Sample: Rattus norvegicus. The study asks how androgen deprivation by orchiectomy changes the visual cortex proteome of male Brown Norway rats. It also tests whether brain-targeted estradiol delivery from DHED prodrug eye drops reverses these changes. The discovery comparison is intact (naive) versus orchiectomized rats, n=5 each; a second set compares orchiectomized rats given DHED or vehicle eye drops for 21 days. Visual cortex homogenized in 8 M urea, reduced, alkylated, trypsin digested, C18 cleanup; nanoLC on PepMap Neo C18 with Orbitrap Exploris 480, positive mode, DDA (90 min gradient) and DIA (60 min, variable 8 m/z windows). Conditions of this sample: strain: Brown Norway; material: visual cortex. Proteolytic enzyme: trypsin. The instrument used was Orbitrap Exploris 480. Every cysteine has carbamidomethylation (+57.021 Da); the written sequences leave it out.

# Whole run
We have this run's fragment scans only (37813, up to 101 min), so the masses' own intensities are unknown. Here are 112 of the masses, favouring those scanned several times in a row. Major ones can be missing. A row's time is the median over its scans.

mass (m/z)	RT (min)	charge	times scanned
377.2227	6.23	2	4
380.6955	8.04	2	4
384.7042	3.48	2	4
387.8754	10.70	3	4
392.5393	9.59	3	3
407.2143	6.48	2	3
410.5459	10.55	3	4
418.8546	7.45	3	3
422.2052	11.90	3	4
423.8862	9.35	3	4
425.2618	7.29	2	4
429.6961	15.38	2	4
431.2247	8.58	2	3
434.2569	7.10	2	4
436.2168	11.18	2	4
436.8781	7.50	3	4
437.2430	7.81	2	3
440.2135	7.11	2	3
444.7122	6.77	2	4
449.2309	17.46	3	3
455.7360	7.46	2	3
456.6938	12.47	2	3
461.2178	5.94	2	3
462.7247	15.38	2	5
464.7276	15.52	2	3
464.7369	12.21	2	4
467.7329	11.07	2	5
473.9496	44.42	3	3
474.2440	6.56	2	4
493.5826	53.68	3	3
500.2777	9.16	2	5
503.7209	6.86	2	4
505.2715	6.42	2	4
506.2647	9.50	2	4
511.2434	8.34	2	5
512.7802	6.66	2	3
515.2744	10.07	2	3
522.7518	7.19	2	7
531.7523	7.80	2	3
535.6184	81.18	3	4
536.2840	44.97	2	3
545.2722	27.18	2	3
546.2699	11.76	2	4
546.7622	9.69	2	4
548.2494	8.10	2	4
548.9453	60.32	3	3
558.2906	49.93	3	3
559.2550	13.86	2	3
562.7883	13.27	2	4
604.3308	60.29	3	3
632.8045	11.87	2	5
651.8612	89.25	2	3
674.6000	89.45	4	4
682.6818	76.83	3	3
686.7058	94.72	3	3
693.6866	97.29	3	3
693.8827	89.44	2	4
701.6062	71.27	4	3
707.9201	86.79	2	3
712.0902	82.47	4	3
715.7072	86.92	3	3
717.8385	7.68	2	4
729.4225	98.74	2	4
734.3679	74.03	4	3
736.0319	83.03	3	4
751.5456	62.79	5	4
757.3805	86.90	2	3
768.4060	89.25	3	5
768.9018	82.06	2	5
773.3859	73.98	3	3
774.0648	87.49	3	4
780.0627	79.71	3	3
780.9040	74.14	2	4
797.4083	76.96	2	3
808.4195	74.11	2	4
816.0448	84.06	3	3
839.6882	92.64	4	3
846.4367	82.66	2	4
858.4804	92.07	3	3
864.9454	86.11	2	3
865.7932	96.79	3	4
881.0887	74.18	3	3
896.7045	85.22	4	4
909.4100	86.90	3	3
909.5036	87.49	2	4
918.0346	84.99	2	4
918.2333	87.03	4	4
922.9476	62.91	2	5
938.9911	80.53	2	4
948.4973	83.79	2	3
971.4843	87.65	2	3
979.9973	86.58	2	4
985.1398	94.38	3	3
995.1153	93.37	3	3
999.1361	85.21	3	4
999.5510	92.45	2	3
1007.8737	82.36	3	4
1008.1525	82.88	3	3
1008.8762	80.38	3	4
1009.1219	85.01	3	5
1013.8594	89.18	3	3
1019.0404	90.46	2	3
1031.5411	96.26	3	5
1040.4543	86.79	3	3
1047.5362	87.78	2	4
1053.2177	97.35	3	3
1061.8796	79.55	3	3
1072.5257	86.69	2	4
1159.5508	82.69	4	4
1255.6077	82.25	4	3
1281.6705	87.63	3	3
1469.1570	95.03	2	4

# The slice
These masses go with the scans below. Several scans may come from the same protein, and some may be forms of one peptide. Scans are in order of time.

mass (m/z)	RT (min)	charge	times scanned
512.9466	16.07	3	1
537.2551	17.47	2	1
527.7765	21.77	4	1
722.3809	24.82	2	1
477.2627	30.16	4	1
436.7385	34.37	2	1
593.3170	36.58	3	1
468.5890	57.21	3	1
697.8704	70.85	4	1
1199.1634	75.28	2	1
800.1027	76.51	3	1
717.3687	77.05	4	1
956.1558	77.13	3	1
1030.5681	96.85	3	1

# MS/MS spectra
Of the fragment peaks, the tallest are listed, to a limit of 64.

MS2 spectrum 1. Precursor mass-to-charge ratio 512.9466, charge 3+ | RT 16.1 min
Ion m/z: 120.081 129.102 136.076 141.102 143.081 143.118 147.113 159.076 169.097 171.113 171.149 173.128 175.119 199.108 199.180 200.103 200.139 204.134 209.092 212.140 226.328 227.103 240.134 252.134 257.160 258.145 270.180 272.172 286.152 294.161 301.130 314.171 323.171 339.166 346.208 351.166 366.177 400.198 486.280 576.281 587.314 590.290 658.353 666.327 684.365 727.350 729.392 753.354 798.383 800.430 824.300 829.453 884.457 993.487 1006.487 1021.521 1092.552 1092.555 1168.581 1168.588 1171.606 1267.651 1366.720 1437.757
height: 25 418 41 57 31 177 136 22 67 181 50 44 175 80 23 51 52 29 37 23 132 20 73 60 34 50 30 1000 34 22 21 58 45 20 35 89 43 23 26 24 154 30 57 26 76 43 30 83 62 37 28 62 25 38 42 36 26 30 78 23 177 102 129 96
Assigned peaks: y1 = 147.113, y3 = 346.208, y10 = 1168.581, y11 = 1267.651, y12 = 1366.720, y13 = 1437.757, b2 = 171.113, b3 = 270.180, y1-H2O = 129.102, y2-H2O = 257.160, y2-NH3 = 258.145, y6-NH3 = 666.327, y10-NH3²⁺ = 576.281, b11-H2O²⁺ = 587.314, a2 = 143.118
Putative peptide: VAVVSQNRAEHAQK
Match probability: 90%
Protein: Acetyl-CoA acetyltransferase, cytosolic (Acat2, Q5XI22)

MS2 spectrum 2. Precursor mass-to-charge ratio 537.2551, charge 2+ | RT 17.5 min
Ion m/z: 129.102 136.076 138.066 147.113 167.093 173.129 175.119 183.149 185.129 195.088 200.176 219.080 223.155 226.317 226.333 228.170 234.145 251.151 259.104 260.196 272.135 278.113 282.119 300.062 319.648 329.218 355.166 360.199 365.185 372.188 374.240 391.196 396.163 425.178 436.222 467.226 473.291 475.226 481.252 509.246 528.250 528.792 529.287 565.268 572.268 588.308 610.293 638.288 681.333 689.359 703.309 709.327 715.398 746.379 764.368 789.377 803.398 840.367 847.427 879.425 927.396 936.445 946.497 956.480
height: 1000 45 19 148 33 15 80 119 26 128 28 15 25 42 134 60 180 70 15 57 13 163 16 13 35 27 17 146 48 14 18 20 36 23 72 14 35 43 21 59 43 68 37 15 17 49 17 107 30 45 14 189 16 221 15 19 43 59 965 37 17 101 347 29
Assigned peaks: y1 = 147.113, y2 = 234.145, y3 = 365.185, y4 = 436.222, y5 = 565.268, y8 = 879.425, y9 = 936.445, b2 = 195.088, b3 = 282.119, b4 = 396.163, b5 = 509.246, b6 = 638.288, b6²⁺ = 319.648, b7 = 709.327, b7²⁺ = 355.166, b8 = 840.367, b9 = 927.396, y1-H2O = 129.102, a2 = 167.093, a5 = 481.252, a6 = 610.293, a7 = 681.333, prec-H2O²⁺ = 528.250, internal-GSN = 259.104, internal-GSNL = 372.188
Putative peptide: HGSNLEAMSK
Match probability: 99%
Protein: Acetyl-CoA acetyltransferase, cytosolic (Acat2, Q5XI22)
Likely interfering peptide: KVTGTLDANR (2+, m/z 537.80): y1 = 175.119, b2 = 228.170, b3 = 329.218, y3 = 360.199, y4 = 475.226, y5 = 588.308, y6 = 689.359, b7 = 715.398, y7 = 746.379, y8 = 847.427, y9 = 946.497

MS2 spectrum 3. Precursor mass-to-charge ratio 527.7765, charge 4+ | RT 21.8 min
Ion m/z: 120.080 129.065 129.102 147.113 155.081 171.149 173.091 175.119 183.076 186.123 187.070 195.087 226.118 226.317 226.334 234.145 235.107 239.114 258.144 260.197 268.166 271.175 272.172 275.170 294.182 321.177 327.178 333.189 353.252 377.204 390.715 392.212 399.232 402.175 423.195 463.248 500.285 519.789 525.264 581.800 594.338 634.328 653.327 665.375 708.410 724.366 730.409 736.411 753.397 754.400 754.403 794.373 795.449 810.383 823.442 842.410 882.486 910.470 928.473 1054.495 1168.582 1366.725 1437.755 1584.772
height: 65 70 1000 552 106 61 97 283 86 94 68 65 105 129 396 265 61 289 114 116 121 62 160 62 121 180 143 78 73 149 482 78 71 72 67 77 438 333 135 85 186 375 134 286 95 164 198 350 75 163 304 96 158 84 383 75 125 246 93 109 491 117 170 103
Compared with scan 1, the neutral mass is about 571.26 Da heavier. Recurring here: scan 1's y1, y10, y12 and y13.
Assigned peaks: y1 = 147.113, y2 = 275.170, y10 = 1168.582, y11²⁺ = 634.328, y12 = 1366.725, y13 = 1437.755, y1-H2O = 129.102, y2-NH3 = 258.144, b2-H2O = 183.076, b6-H2O = 653.327, b7-H2O = 724.366, a2 = 173.091
Putative peptide: EAQDKVAVVSQNRAEHAQK
Match probability: 90%
Protein: Acetyl-CoA acetyltransferase, cytosolic (Acat2, Q5XI22)

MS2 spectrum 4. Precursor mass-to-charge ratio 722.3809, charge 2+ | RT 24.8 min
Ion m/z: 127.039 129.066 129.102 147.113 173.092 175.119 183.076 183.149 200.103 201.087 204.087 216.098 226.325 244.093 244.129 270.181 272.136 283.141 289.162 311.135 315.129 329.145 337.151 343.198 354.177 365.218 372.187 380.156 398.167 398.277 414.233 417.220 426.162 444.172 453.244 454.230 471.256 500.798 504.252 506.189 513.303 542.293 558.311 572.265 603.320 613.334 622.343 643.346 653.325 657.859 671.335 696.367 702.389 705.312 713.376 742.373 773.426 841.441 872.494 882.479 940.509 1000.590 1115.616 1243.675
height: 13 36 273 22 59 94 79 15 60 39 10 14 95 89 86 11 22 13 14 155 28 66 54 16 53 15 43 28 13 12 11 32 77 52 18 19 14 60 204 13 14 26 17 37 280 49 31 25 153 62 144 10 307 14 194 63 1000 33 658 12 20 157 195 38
Compared with scan 3, this peptide measures about 664.33 Da lighter. Moved by the same mass: that scan's y10 to 504.252 (y4 here), y12 to 702.389 (y6 here), y13 to 773.426 (y7 here).
Assigned peaks: y1 = 175.119, y2 = 289.162, y3 = 417.220, y4 = 504.252, y5 = 603.320, y6 = 702.389, y7 = 773.426, y8 = 872.494, y9 = 1000.590, y9²⁺ = 500.798, y10 = 1115.616, y10²⁺ = 558.311, y11 = 1243.675, y11²⁺ = 622.343, y12²⁺ = 657.859, b2 = 201.087, b3 = 329.145, b4 = 444.172, b5 = 572.265, b6 = 671.335, b7 = 742.373, b8 = 841.441, b9 = 940.509, y2-NH3 = 272.136, y11-H2O²⁺ = 613.334, b2-H2O = 183.076, b3-H2O = 311.135, b4-H2O = 426.162, b6-H2O = 653.325, a2 = 173.092, prec-H2O²⁺ = 713.376, internal-AQ = 200.103, internal-SQ = 216.098, internal-QD = 244.093, internal-DK = 244.129, internal-VAV = 270.181, internal-AQD = 315.129, internal-DKV = 343.198, internal-QDK = 372.187, internal-KVAV = 398.277, internal-DKVA = 414.233, internal-QDKV = 471.256
Putative peptide: EAQDKVAVVSQNR
Match probability: 99%
Protein: Acetyl-CoA acetyltransferase, cytosolic (Acat2, Q5XI22)

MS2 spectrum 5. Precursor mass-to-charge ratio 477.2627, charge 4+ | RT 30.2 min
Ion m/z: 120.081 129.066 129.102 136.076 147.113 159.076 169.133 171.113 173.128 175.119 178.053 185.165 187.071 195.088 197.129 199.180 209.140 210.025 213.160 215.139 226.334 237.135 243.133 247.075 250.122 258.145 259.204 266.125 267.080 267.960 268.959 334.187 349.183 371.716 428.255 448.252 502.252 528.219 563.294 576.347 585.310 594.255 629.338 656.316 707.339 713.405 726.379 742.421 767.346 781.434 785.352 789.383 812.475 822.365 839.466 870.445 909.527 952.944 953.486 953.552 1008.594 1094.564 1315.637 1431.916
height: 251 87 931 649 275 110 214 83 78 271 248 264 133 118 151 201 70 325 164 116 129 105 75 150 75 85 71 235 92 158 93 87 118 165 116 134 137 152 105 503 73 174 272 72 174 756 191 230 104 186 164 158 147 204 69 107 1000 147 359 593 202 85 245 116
Assigned peaks: y1 = 147.113, y5 = 576.347, y6 = 713.405, y7 = 812.475, y8 = 909.527, y9 = 1008.594, b2 = 129.066, b3 = 266.125, b5 = 528.219, b6 = 656.316, b7 = 785.352, b10 = 1094.564, y1-H2O = 129.102, b7-H2O = 767.346, internal-PVH = 334.187, imm F = 120.081
Putative peptide: AGHFDKEIVPVHVSSRK
Match probability: 99%
Protein: Acetyl-CoA acetyltransferase, cytosolic (Acat2, Q5XI22)

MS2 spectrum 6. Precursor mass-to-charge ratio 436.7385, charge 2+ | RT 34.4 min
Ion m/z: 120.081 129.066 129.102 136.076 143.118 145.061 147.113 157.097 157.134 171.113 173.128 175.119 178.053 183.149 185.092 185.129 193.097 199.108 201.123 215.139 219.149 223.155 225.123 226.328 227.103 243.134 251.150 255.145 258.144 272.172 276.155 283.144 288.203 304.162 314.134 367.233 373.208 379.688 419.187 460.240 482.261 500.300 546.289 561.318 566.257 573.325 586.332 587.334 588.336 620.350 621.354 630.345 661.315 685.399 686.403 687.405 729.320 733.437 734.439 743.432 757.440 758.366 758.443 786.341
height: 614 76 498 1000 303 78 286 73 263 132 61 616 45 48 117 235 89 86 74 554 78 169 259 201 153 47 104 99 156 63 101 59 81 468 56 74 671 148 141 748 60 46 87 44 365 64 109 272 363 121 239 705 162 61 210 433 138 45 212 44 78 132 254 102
Assigned peaks: y1 = 147.113, y2 = 276.155, y3 = 373.208, y4 = 460.240, y5 = 573.325, y6 = 630.345, y7 = 743.432, b2 = 243.134, y1-H2O = 129.102, y2-H2O = 258.144, b2-H2O = 225.123, b5-H2O = 482.261, a2 = 215.139, internal-SPE = 314.134
Putative peptide: ELGLSPEK
Match probability: 99%
Protein: Acetyl-CoA acetyltransferase, cytosolic (Acat2, Q5XI22)

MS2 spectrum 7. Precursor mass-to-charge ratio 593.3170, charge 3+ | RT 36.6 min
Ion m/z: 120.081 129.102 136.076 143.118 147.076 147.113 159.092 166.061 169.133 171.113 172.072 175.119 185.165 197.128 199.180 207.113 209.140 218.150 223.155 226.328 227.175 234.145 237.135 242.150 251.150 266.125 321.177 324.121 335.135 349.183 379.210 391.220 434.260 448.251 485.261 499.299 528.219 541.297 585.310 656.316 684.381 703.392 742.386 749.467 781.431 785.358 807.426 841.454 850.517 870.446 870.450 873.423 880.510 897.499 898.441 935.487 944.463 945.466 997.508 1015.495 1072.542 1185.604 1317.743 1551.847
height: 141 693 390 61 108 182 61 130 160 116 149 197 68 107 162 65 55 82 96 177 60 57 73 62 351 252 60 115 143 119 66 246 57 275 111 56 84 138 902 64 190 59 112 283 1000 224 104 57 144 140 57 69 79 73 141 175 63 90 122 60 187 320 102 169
Against scan 5, the neutral mass is about 128.09 Da lighter. The peaks in common include scan 5's b3, b5, b6 and b7. Shifted by that mass: scan 5's y5 to 448.251 (y4 here), y6 to 585.310 (y5 here), y7 to 684.381 (y6 here), y8 to 781.431 (y7 here).
Assigned peaks: y1 = 175.119, y3 = 349.183, y4 = 448.251, y5 = 585.310, y6 = 684.381, y7 = 781.431, y7²⁺ = 391.220, b3 = 266.125, b5 = 528.219, b6 = 656.316, b7 = 785.358, b8 = 898.441, b9 = 997.508, a8 = 870.446, imm F = 120.081
Putative peptide: AGHFDKEIVPVHVSSR
Match probability: 99%
Protein: Acetyl-CoA acetyltransferase, cytosolic (Acat2, Q5XI22)
Likely interfering peptide: LHQMIELSSK (2+, m/z 593.32): y1 = 147.113, y2 = 234.145, b2 = 251.150, y3 = 321.177, b3 = 379.210, y4 = 434.260, y7 = 807.426, y8 = 935.487, y9 = 1072.542

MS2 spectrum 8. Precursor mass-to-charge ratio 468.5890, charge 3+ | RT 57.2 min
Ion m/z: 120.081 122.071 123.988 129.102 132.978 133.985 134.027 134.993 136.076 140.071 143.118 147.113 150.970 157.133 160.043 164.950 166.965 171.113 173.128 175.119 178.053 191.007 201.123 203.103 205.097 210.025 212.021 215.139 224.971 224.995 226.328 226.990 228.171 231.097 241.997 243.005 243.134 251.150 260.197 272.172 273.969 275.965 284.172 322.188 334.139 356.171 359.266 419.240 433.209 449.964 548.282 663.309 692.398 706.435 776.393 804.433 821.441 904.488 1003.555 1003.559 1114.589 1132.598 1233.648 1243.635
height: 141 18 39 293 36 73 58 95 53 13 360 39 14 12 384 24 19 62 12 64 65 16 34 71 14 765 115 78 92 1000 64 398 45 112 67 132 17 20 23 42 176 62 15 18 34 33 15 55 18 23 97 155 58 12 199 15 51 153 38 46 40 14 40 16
Assigned peaks: y1 = 175.119, y2 = 272.172, y3 = 419.240, y4 = 548.282, y5 = 663.309, y6 = 776.393, y7 = 904.488, y8 = 1003.555, y10 = 1233.648, b2 = 171.113, a2 = 143.118, imm F = 120.081
Putative peptide: GLTEVKIDEFPR
Match probability: 99%
Protein: Acetyl-CoA acetyltransferase, cytosolic (Acat2, Q5XI22)

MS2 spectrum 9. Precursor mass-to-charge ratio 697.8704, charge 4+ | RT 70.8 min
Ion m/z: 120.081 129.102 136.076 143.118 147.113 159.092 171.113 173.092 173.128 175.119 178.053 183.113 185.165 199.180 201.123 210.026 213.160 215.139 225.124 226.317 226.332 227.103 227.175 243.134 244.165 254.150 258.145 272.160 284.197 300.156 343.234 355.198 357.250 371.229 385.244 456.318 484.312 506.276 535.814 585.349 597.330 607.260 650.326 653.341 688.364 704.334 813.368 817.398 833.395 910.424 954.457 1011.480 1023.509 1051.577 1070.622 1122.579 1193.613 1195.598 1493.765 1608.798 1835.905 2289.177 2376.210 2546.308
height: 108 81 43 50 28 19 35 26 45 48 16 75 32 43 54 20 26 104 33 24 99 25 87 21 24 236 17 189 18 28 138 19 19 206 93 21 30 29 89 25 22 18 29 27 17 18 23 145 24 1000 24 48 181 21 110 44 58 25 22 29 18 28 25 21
Relative to scan 6, the neutral mass is about 1915.99 Da heavier. Recurring here: that scan's b2. Moved by the same mass: scan 6's y3 to 2289.177 (y23 here), y4 to 2376.210 (y24 here), y6 to 2546.308 (y26 here).
Assigned peaks: y1 = 175.119, y6 = 607.260, y8 = 817.398, y9 = 954.457, y10 = 1011.480, y12 = 1195.598, y16 = 1493.765, y17 = 1608.798, y19 = 1835.905, y21³⁺ = 688.364, y23 = 2289.177, y24 = 2376.210, y26 = 2546.308, b2 = 243.134, b3 = 300.156, b6 = 597.330, b2-H2O = 225.124, a2 = 215.139, a3 = 272.160, internal-GLS = 258.145, internal-LGL = 284.197, internal-PEK = 355.198
Putative peptide: ELGLSPEKVNIDGGAIALGHPLGASGCR
Match probability: 90%
Protein: Acetyl-CoA acetyltransferase, cytosolic (Acat2, Q5XI22)
Likely interfering peptide: VTAVIPCFPYAR (2+, m/z 697.37): b2 = 201.123, b4 = 371.229, b5 = 484.312, y5 = 653.341, y6 = 813.368, y7 = 910.424, y8 = 1023.509, y9 = 1122.579, y10 = 1193.613

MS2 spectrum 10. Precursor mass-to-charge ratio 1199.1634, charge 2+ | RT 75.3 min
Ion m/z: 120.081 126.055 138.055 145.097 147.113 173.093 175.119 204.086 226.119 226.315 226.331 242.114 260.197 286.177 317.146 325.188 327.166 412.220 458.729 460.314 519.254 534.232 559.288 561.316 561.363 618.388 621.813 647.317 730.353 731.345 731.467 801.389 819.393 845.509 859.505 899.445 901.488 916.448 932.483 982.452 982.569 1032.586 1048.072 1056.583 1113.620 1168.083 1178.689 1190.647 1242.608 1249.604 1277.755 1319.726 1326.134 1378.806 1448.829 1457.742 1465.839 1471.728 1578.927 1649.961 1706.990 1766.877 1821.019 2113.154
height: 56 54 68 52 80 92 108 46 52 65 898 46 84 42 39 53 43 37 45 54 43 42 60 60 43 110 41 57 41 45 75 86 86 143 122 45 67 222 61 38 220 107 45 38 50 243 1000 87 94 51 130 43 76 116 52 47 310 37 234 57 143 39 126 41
Assigned peaks: y1 = 147.113, y2 = 260.197, y4 = 460.314, y5 = 561.363, y6 = 618.388, y7 = 731.467, y8 = 845.509, y9 = 982.569, y11 = 1178.689, y12 = 1277.755, y13 = 1378.806, y14 = 1465.839, y15 = 1578.927, y16 = 1649.961, y17 = 1706.990, y18 = 1821.019, y21²⁺ = 1056.583, b2 = 173.093, b3 = 286.177, b9 = 819.393, b10 = 932.483, y21-NH3²⁺ = 1048.072, b4-H2O = 325.188, b5-H2O = 412.220, b6-H2O = 559.288, b8-H2O = 730.353, b9-H2O = 801.389, a2 = 145.097, prec-NH3²⁺ = 1190.647, internal-PVHNL = 561.316, imm F = 120.081
Putative peptide: TAIGSFNGALSTVPVHNLGTTVIK
Match probability: 99%
Protein: Acetyl-CoA acetyltransferase, cytosolic (Acat2, Q5XI22)

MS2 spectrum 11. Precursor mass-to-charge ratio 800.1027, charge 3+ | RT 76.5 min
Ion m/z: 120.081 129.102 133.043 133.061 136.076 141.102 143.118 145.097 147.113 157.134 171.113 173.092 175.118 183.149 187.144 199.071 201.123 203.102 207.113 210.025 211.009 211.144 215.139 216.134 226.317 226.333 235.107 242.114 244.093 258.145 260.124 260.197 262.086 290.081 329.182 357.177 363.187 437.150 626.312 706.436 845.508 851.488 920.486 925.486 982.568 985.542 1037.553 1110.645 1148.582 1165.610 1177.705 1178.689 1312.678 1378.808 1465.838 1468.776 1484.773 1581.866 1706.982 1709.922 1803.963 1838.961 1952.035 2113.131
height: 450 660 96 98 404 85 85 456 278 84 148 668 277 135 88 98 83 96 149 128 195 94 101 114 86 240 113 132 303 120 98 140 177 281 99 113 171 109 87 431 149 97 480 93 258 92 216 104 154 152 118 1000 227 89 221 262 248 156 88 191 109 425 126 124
Relative to scan 10, this peptide measures about 0.97 Da heavier. The peaks in common include that scan's y1, y2, y8, y9, y11, y13, y14 and y17.
Assigned peaks: y1 = 147.113, y2 = 260.197, y8 = 845.508, y9 = 982.568, y11 = 1178.689, y13 = 1378.808, y14 = 1465.838, y17 = 1706.982, y21 = 2113.131, b2 = 173.092, y1-H2O = 129.102, y19-NH3 = 1952.035, a2 = 145.097, internal-GTT-H2O = 242.114, internal-N(deam)GA = 244.093, internal-IGS = 258.145, internal-GTT = 260.124, internal-AIGS = 329.182, internal-N(deam)GAL = 357.177, imm F = 120.081
Putative peptide: TAIGSFN(deam)GALSTVPVHNLGTTVIK
Match probability: 80%
Protein: Acetyl-CoA acetyltransferase, cytosolic (Acat2, Q5XI22), if the peptide is right

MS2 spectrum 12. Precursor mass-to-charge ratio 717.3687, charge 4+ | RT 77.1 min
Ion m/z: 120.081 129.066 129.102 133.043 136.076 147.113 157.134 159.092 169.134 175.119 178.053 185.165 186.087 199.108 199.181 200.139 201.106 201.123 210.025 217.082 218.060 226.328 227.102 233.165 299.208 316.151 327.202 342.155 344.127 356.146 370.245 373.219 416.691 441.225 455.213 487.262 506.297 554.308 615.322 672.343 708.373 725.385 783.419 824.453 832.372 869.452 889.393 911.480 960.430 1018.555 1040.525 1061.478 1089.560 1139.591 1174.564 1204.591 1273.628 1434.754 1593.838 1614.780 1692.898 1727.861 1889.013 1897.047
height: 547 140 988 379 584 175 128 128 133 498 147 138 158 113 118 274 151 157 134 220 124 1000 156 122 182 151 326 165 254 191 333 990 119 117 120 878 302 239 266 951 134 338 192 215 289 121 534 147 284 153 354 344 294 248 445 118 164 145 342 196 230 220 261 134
Assigned peaks: y1 = 175.119, y3 = 373.219, y4 = 487.262, y5 = 615.322, y6 = 672.343, y7 = 832.372, y7²⁺ = 416.691, y8 = 889.393, y9 = 960.430, y10 = 1061.478, y11 = 1174.564, y12 = 1273.628, y15 = 1614.780, y16 = 1727.861, b2 = 200.139, b3 = 299.208, b4 = 370.245, b7 = 725.385, b8 = 824.453, b9 = 911.480, b10 = 1040.525, b11 = 1139.591, b15 = 1593.838, b16 = 1692.898, b18-H2O = 1889.013, internal-AG = 129.066, internal-GQ = 186.087, internal-PT = 199.108, internal-SE = 217.082, internal-GC = 218.060, internal-PE = 227.102, internal-EVS = 316.151, internal-FGH = 342.155, internal-PEE = 356.146, internal-FGHV = 441.225, internal-PEEV = 455.213, imm F = 120.081, imm C(cam) = 133.043
Putative peptide: AKVAPEEVSEVIFGHVLTAGCGQNPTR
Match probability: 99%
Protein: Acetyl-CoA acetyltransferase, cytosolic (Acat2, Q5XI22)

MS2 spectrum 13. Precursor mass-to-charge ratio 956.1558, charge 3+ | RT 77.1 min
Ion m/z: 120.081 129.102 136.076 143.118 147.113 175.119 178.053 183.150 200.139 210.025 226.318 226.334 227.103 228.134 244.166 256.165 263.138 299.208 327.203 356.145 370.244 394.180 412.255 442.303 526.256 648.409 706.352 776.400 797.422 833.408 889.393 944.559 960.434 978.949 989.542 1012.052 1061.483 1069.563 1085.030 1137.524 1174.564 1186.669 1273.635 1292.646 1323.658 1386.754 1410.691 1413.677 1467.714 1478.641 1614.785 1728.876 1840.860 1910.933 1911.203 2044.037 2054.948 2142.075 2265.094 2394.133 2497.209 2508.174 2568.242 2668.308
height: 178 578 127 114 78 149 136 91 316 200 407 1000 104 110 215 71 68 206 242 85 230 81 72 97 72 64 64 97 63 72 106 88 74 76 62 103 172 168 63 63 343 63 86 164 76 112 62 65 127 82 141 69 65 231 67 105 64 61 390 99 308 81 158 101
Same neutral mass as scan 12, in a different charge state and at about the same time. Recurring here: that scan's b4, y1, y8, y9, y10, y11, y12 and y15.
Assigned peaks: y1 = 175.119, y8 = 889.393, y9 = 960.434, y10 = 1061.483, y11 = 1174.564, y12 = 1273.635, y13 = 1410.691, y14 = 1467.714, y15 = 1614.785, y20 = 2142.075, y23 = 2497.209, y24 = 2568.242, b2 = 200.139, b3 = 299.208, b4 = 370.244, b15²⁺ = 797.422, b19²⁺ = 989.542, internal-PEE = 356.145, imm F = 120.081
Putative peptide: AKVAPEEVSEVIFGHVLTAGCGQNPTR
Match probability: 99%
Protein: Acetyl-CoA acetyltransferase, cytosolic (Acat2, Q5XI22)
Likely interfering peptide: GIGMNEPLVDCEGYPRADVDLYQVR (3+, m/z 956.12): b3 = 228.134, y15 = 1840.860, y19 = 2265.094, y20 = 2394.133, y21 = 2508.174

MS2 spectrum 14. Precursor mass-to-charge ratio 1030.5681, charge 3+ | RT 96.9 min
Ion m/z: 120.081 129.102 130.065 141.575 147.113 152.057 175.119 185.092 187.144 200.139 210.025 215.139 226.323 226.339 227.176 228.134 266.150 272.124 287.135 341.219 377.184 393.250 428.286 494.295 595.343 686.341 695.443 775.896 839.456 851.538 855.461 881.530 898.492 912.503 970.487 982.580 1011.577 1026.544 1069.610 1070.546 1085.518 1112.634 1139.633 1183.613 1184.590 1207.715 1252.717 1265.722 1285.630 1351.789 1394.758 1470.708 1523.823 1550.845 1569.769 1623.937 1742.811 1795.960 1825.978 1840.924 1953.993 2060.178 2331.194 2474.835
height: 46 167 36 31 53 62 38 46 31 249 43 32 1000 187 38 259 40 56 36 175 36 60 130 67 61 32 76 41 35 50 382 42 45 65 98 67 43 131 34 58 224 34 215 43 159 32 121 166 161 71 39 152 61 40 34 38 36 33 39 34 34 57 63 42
Assigned peaks: y1 = 147.113, y4 = 428.286, y7 = 695.443, y9 = 851.538, y10 = 982.580, y13 = 1265.722, y14 = 1394.758, y16 = 1550.845, b8 = 881.530, y1-H2O = 129.102, b16-H2O²⁺ = 839.456
Putative peptide: MLKPLAQVVSWSQAGVEPSVMGVGPIPAIK
Match probability: 90%
Protein: Acetyl-CoA acetyltransferase, cytosolic (Acat2, Q5XI22)
Likely interfering peptide: NIILEEGKEILVGDVGQTVDDPYTTFVK (3+, m/z 1031.54): b2 = 228.134, b3 = 341.219, y3 = 393.250, y4 = 494.295, y5 = 595.343, y7 = 855.461, y8 = 970.487, b9 = 1026.544, y9 = 1085.518, b10 = 1139.633, b11 = 1252.717, y11 = 1285.630, b12 = 1351.789, y13 = 1470.708, b14 = 1523.823, y14 = 1569.769

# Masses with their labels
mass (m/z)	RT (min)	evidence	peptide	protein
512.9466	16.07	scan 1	VAVVSQNRAEHAQK	Acat2
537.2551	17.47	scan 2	HGSNLEAMSK	Acat2
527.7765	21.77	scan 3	EAQDKVAVVSQNRAEHAQK	Acat2
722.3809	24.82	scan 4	EAQDKVAVVSQNR	Acat2
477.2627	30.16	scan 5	AGHFDKEIVPVHVSSRK	Acat2
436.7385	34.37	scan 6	ELGLSPEK	Acat2
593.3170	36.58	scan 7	AGHFDKEIVPVHVSSR	Acat2
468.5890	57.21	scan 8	GLTEVKIDEFPR	Acat2
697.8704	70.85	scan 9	ELGLSPEKVNIDGGAIALGHPLGASGCR	Acat2
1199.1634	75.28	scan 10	TAIGSFNGALSTVPVHNLGTTVIK	Acat2
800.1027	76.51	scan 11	TAIGSFN(deam)GALSTVPVHNLGTTVIK (uncertain)	Acat2, if the peptide is right
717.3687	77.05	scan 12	AKVAPEEVSEVIFGHVLTAGCGQNPTR	Acat2
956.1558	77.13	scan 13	AKVAPEEVSEVIFGHVLTAGCGQNPTR	Acat2
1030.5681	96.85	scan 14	MLKPLAQVVSWSQAGVEPSVMGVGPIPAIK	Acat2

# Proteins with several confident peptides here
- Scans 1, 2, 3, 4, 5, 6, 7, 8, 9, 10, 12, 13 and 14: 12 peptides of Acetyl-CoA acetyltransferase, cytosolic (Acat2, Q5XI22). These scans cover residues 16-39, 45-71, 176-233, 273-302 and 334-361 of its 397 residues. Scan 11 may belong here too.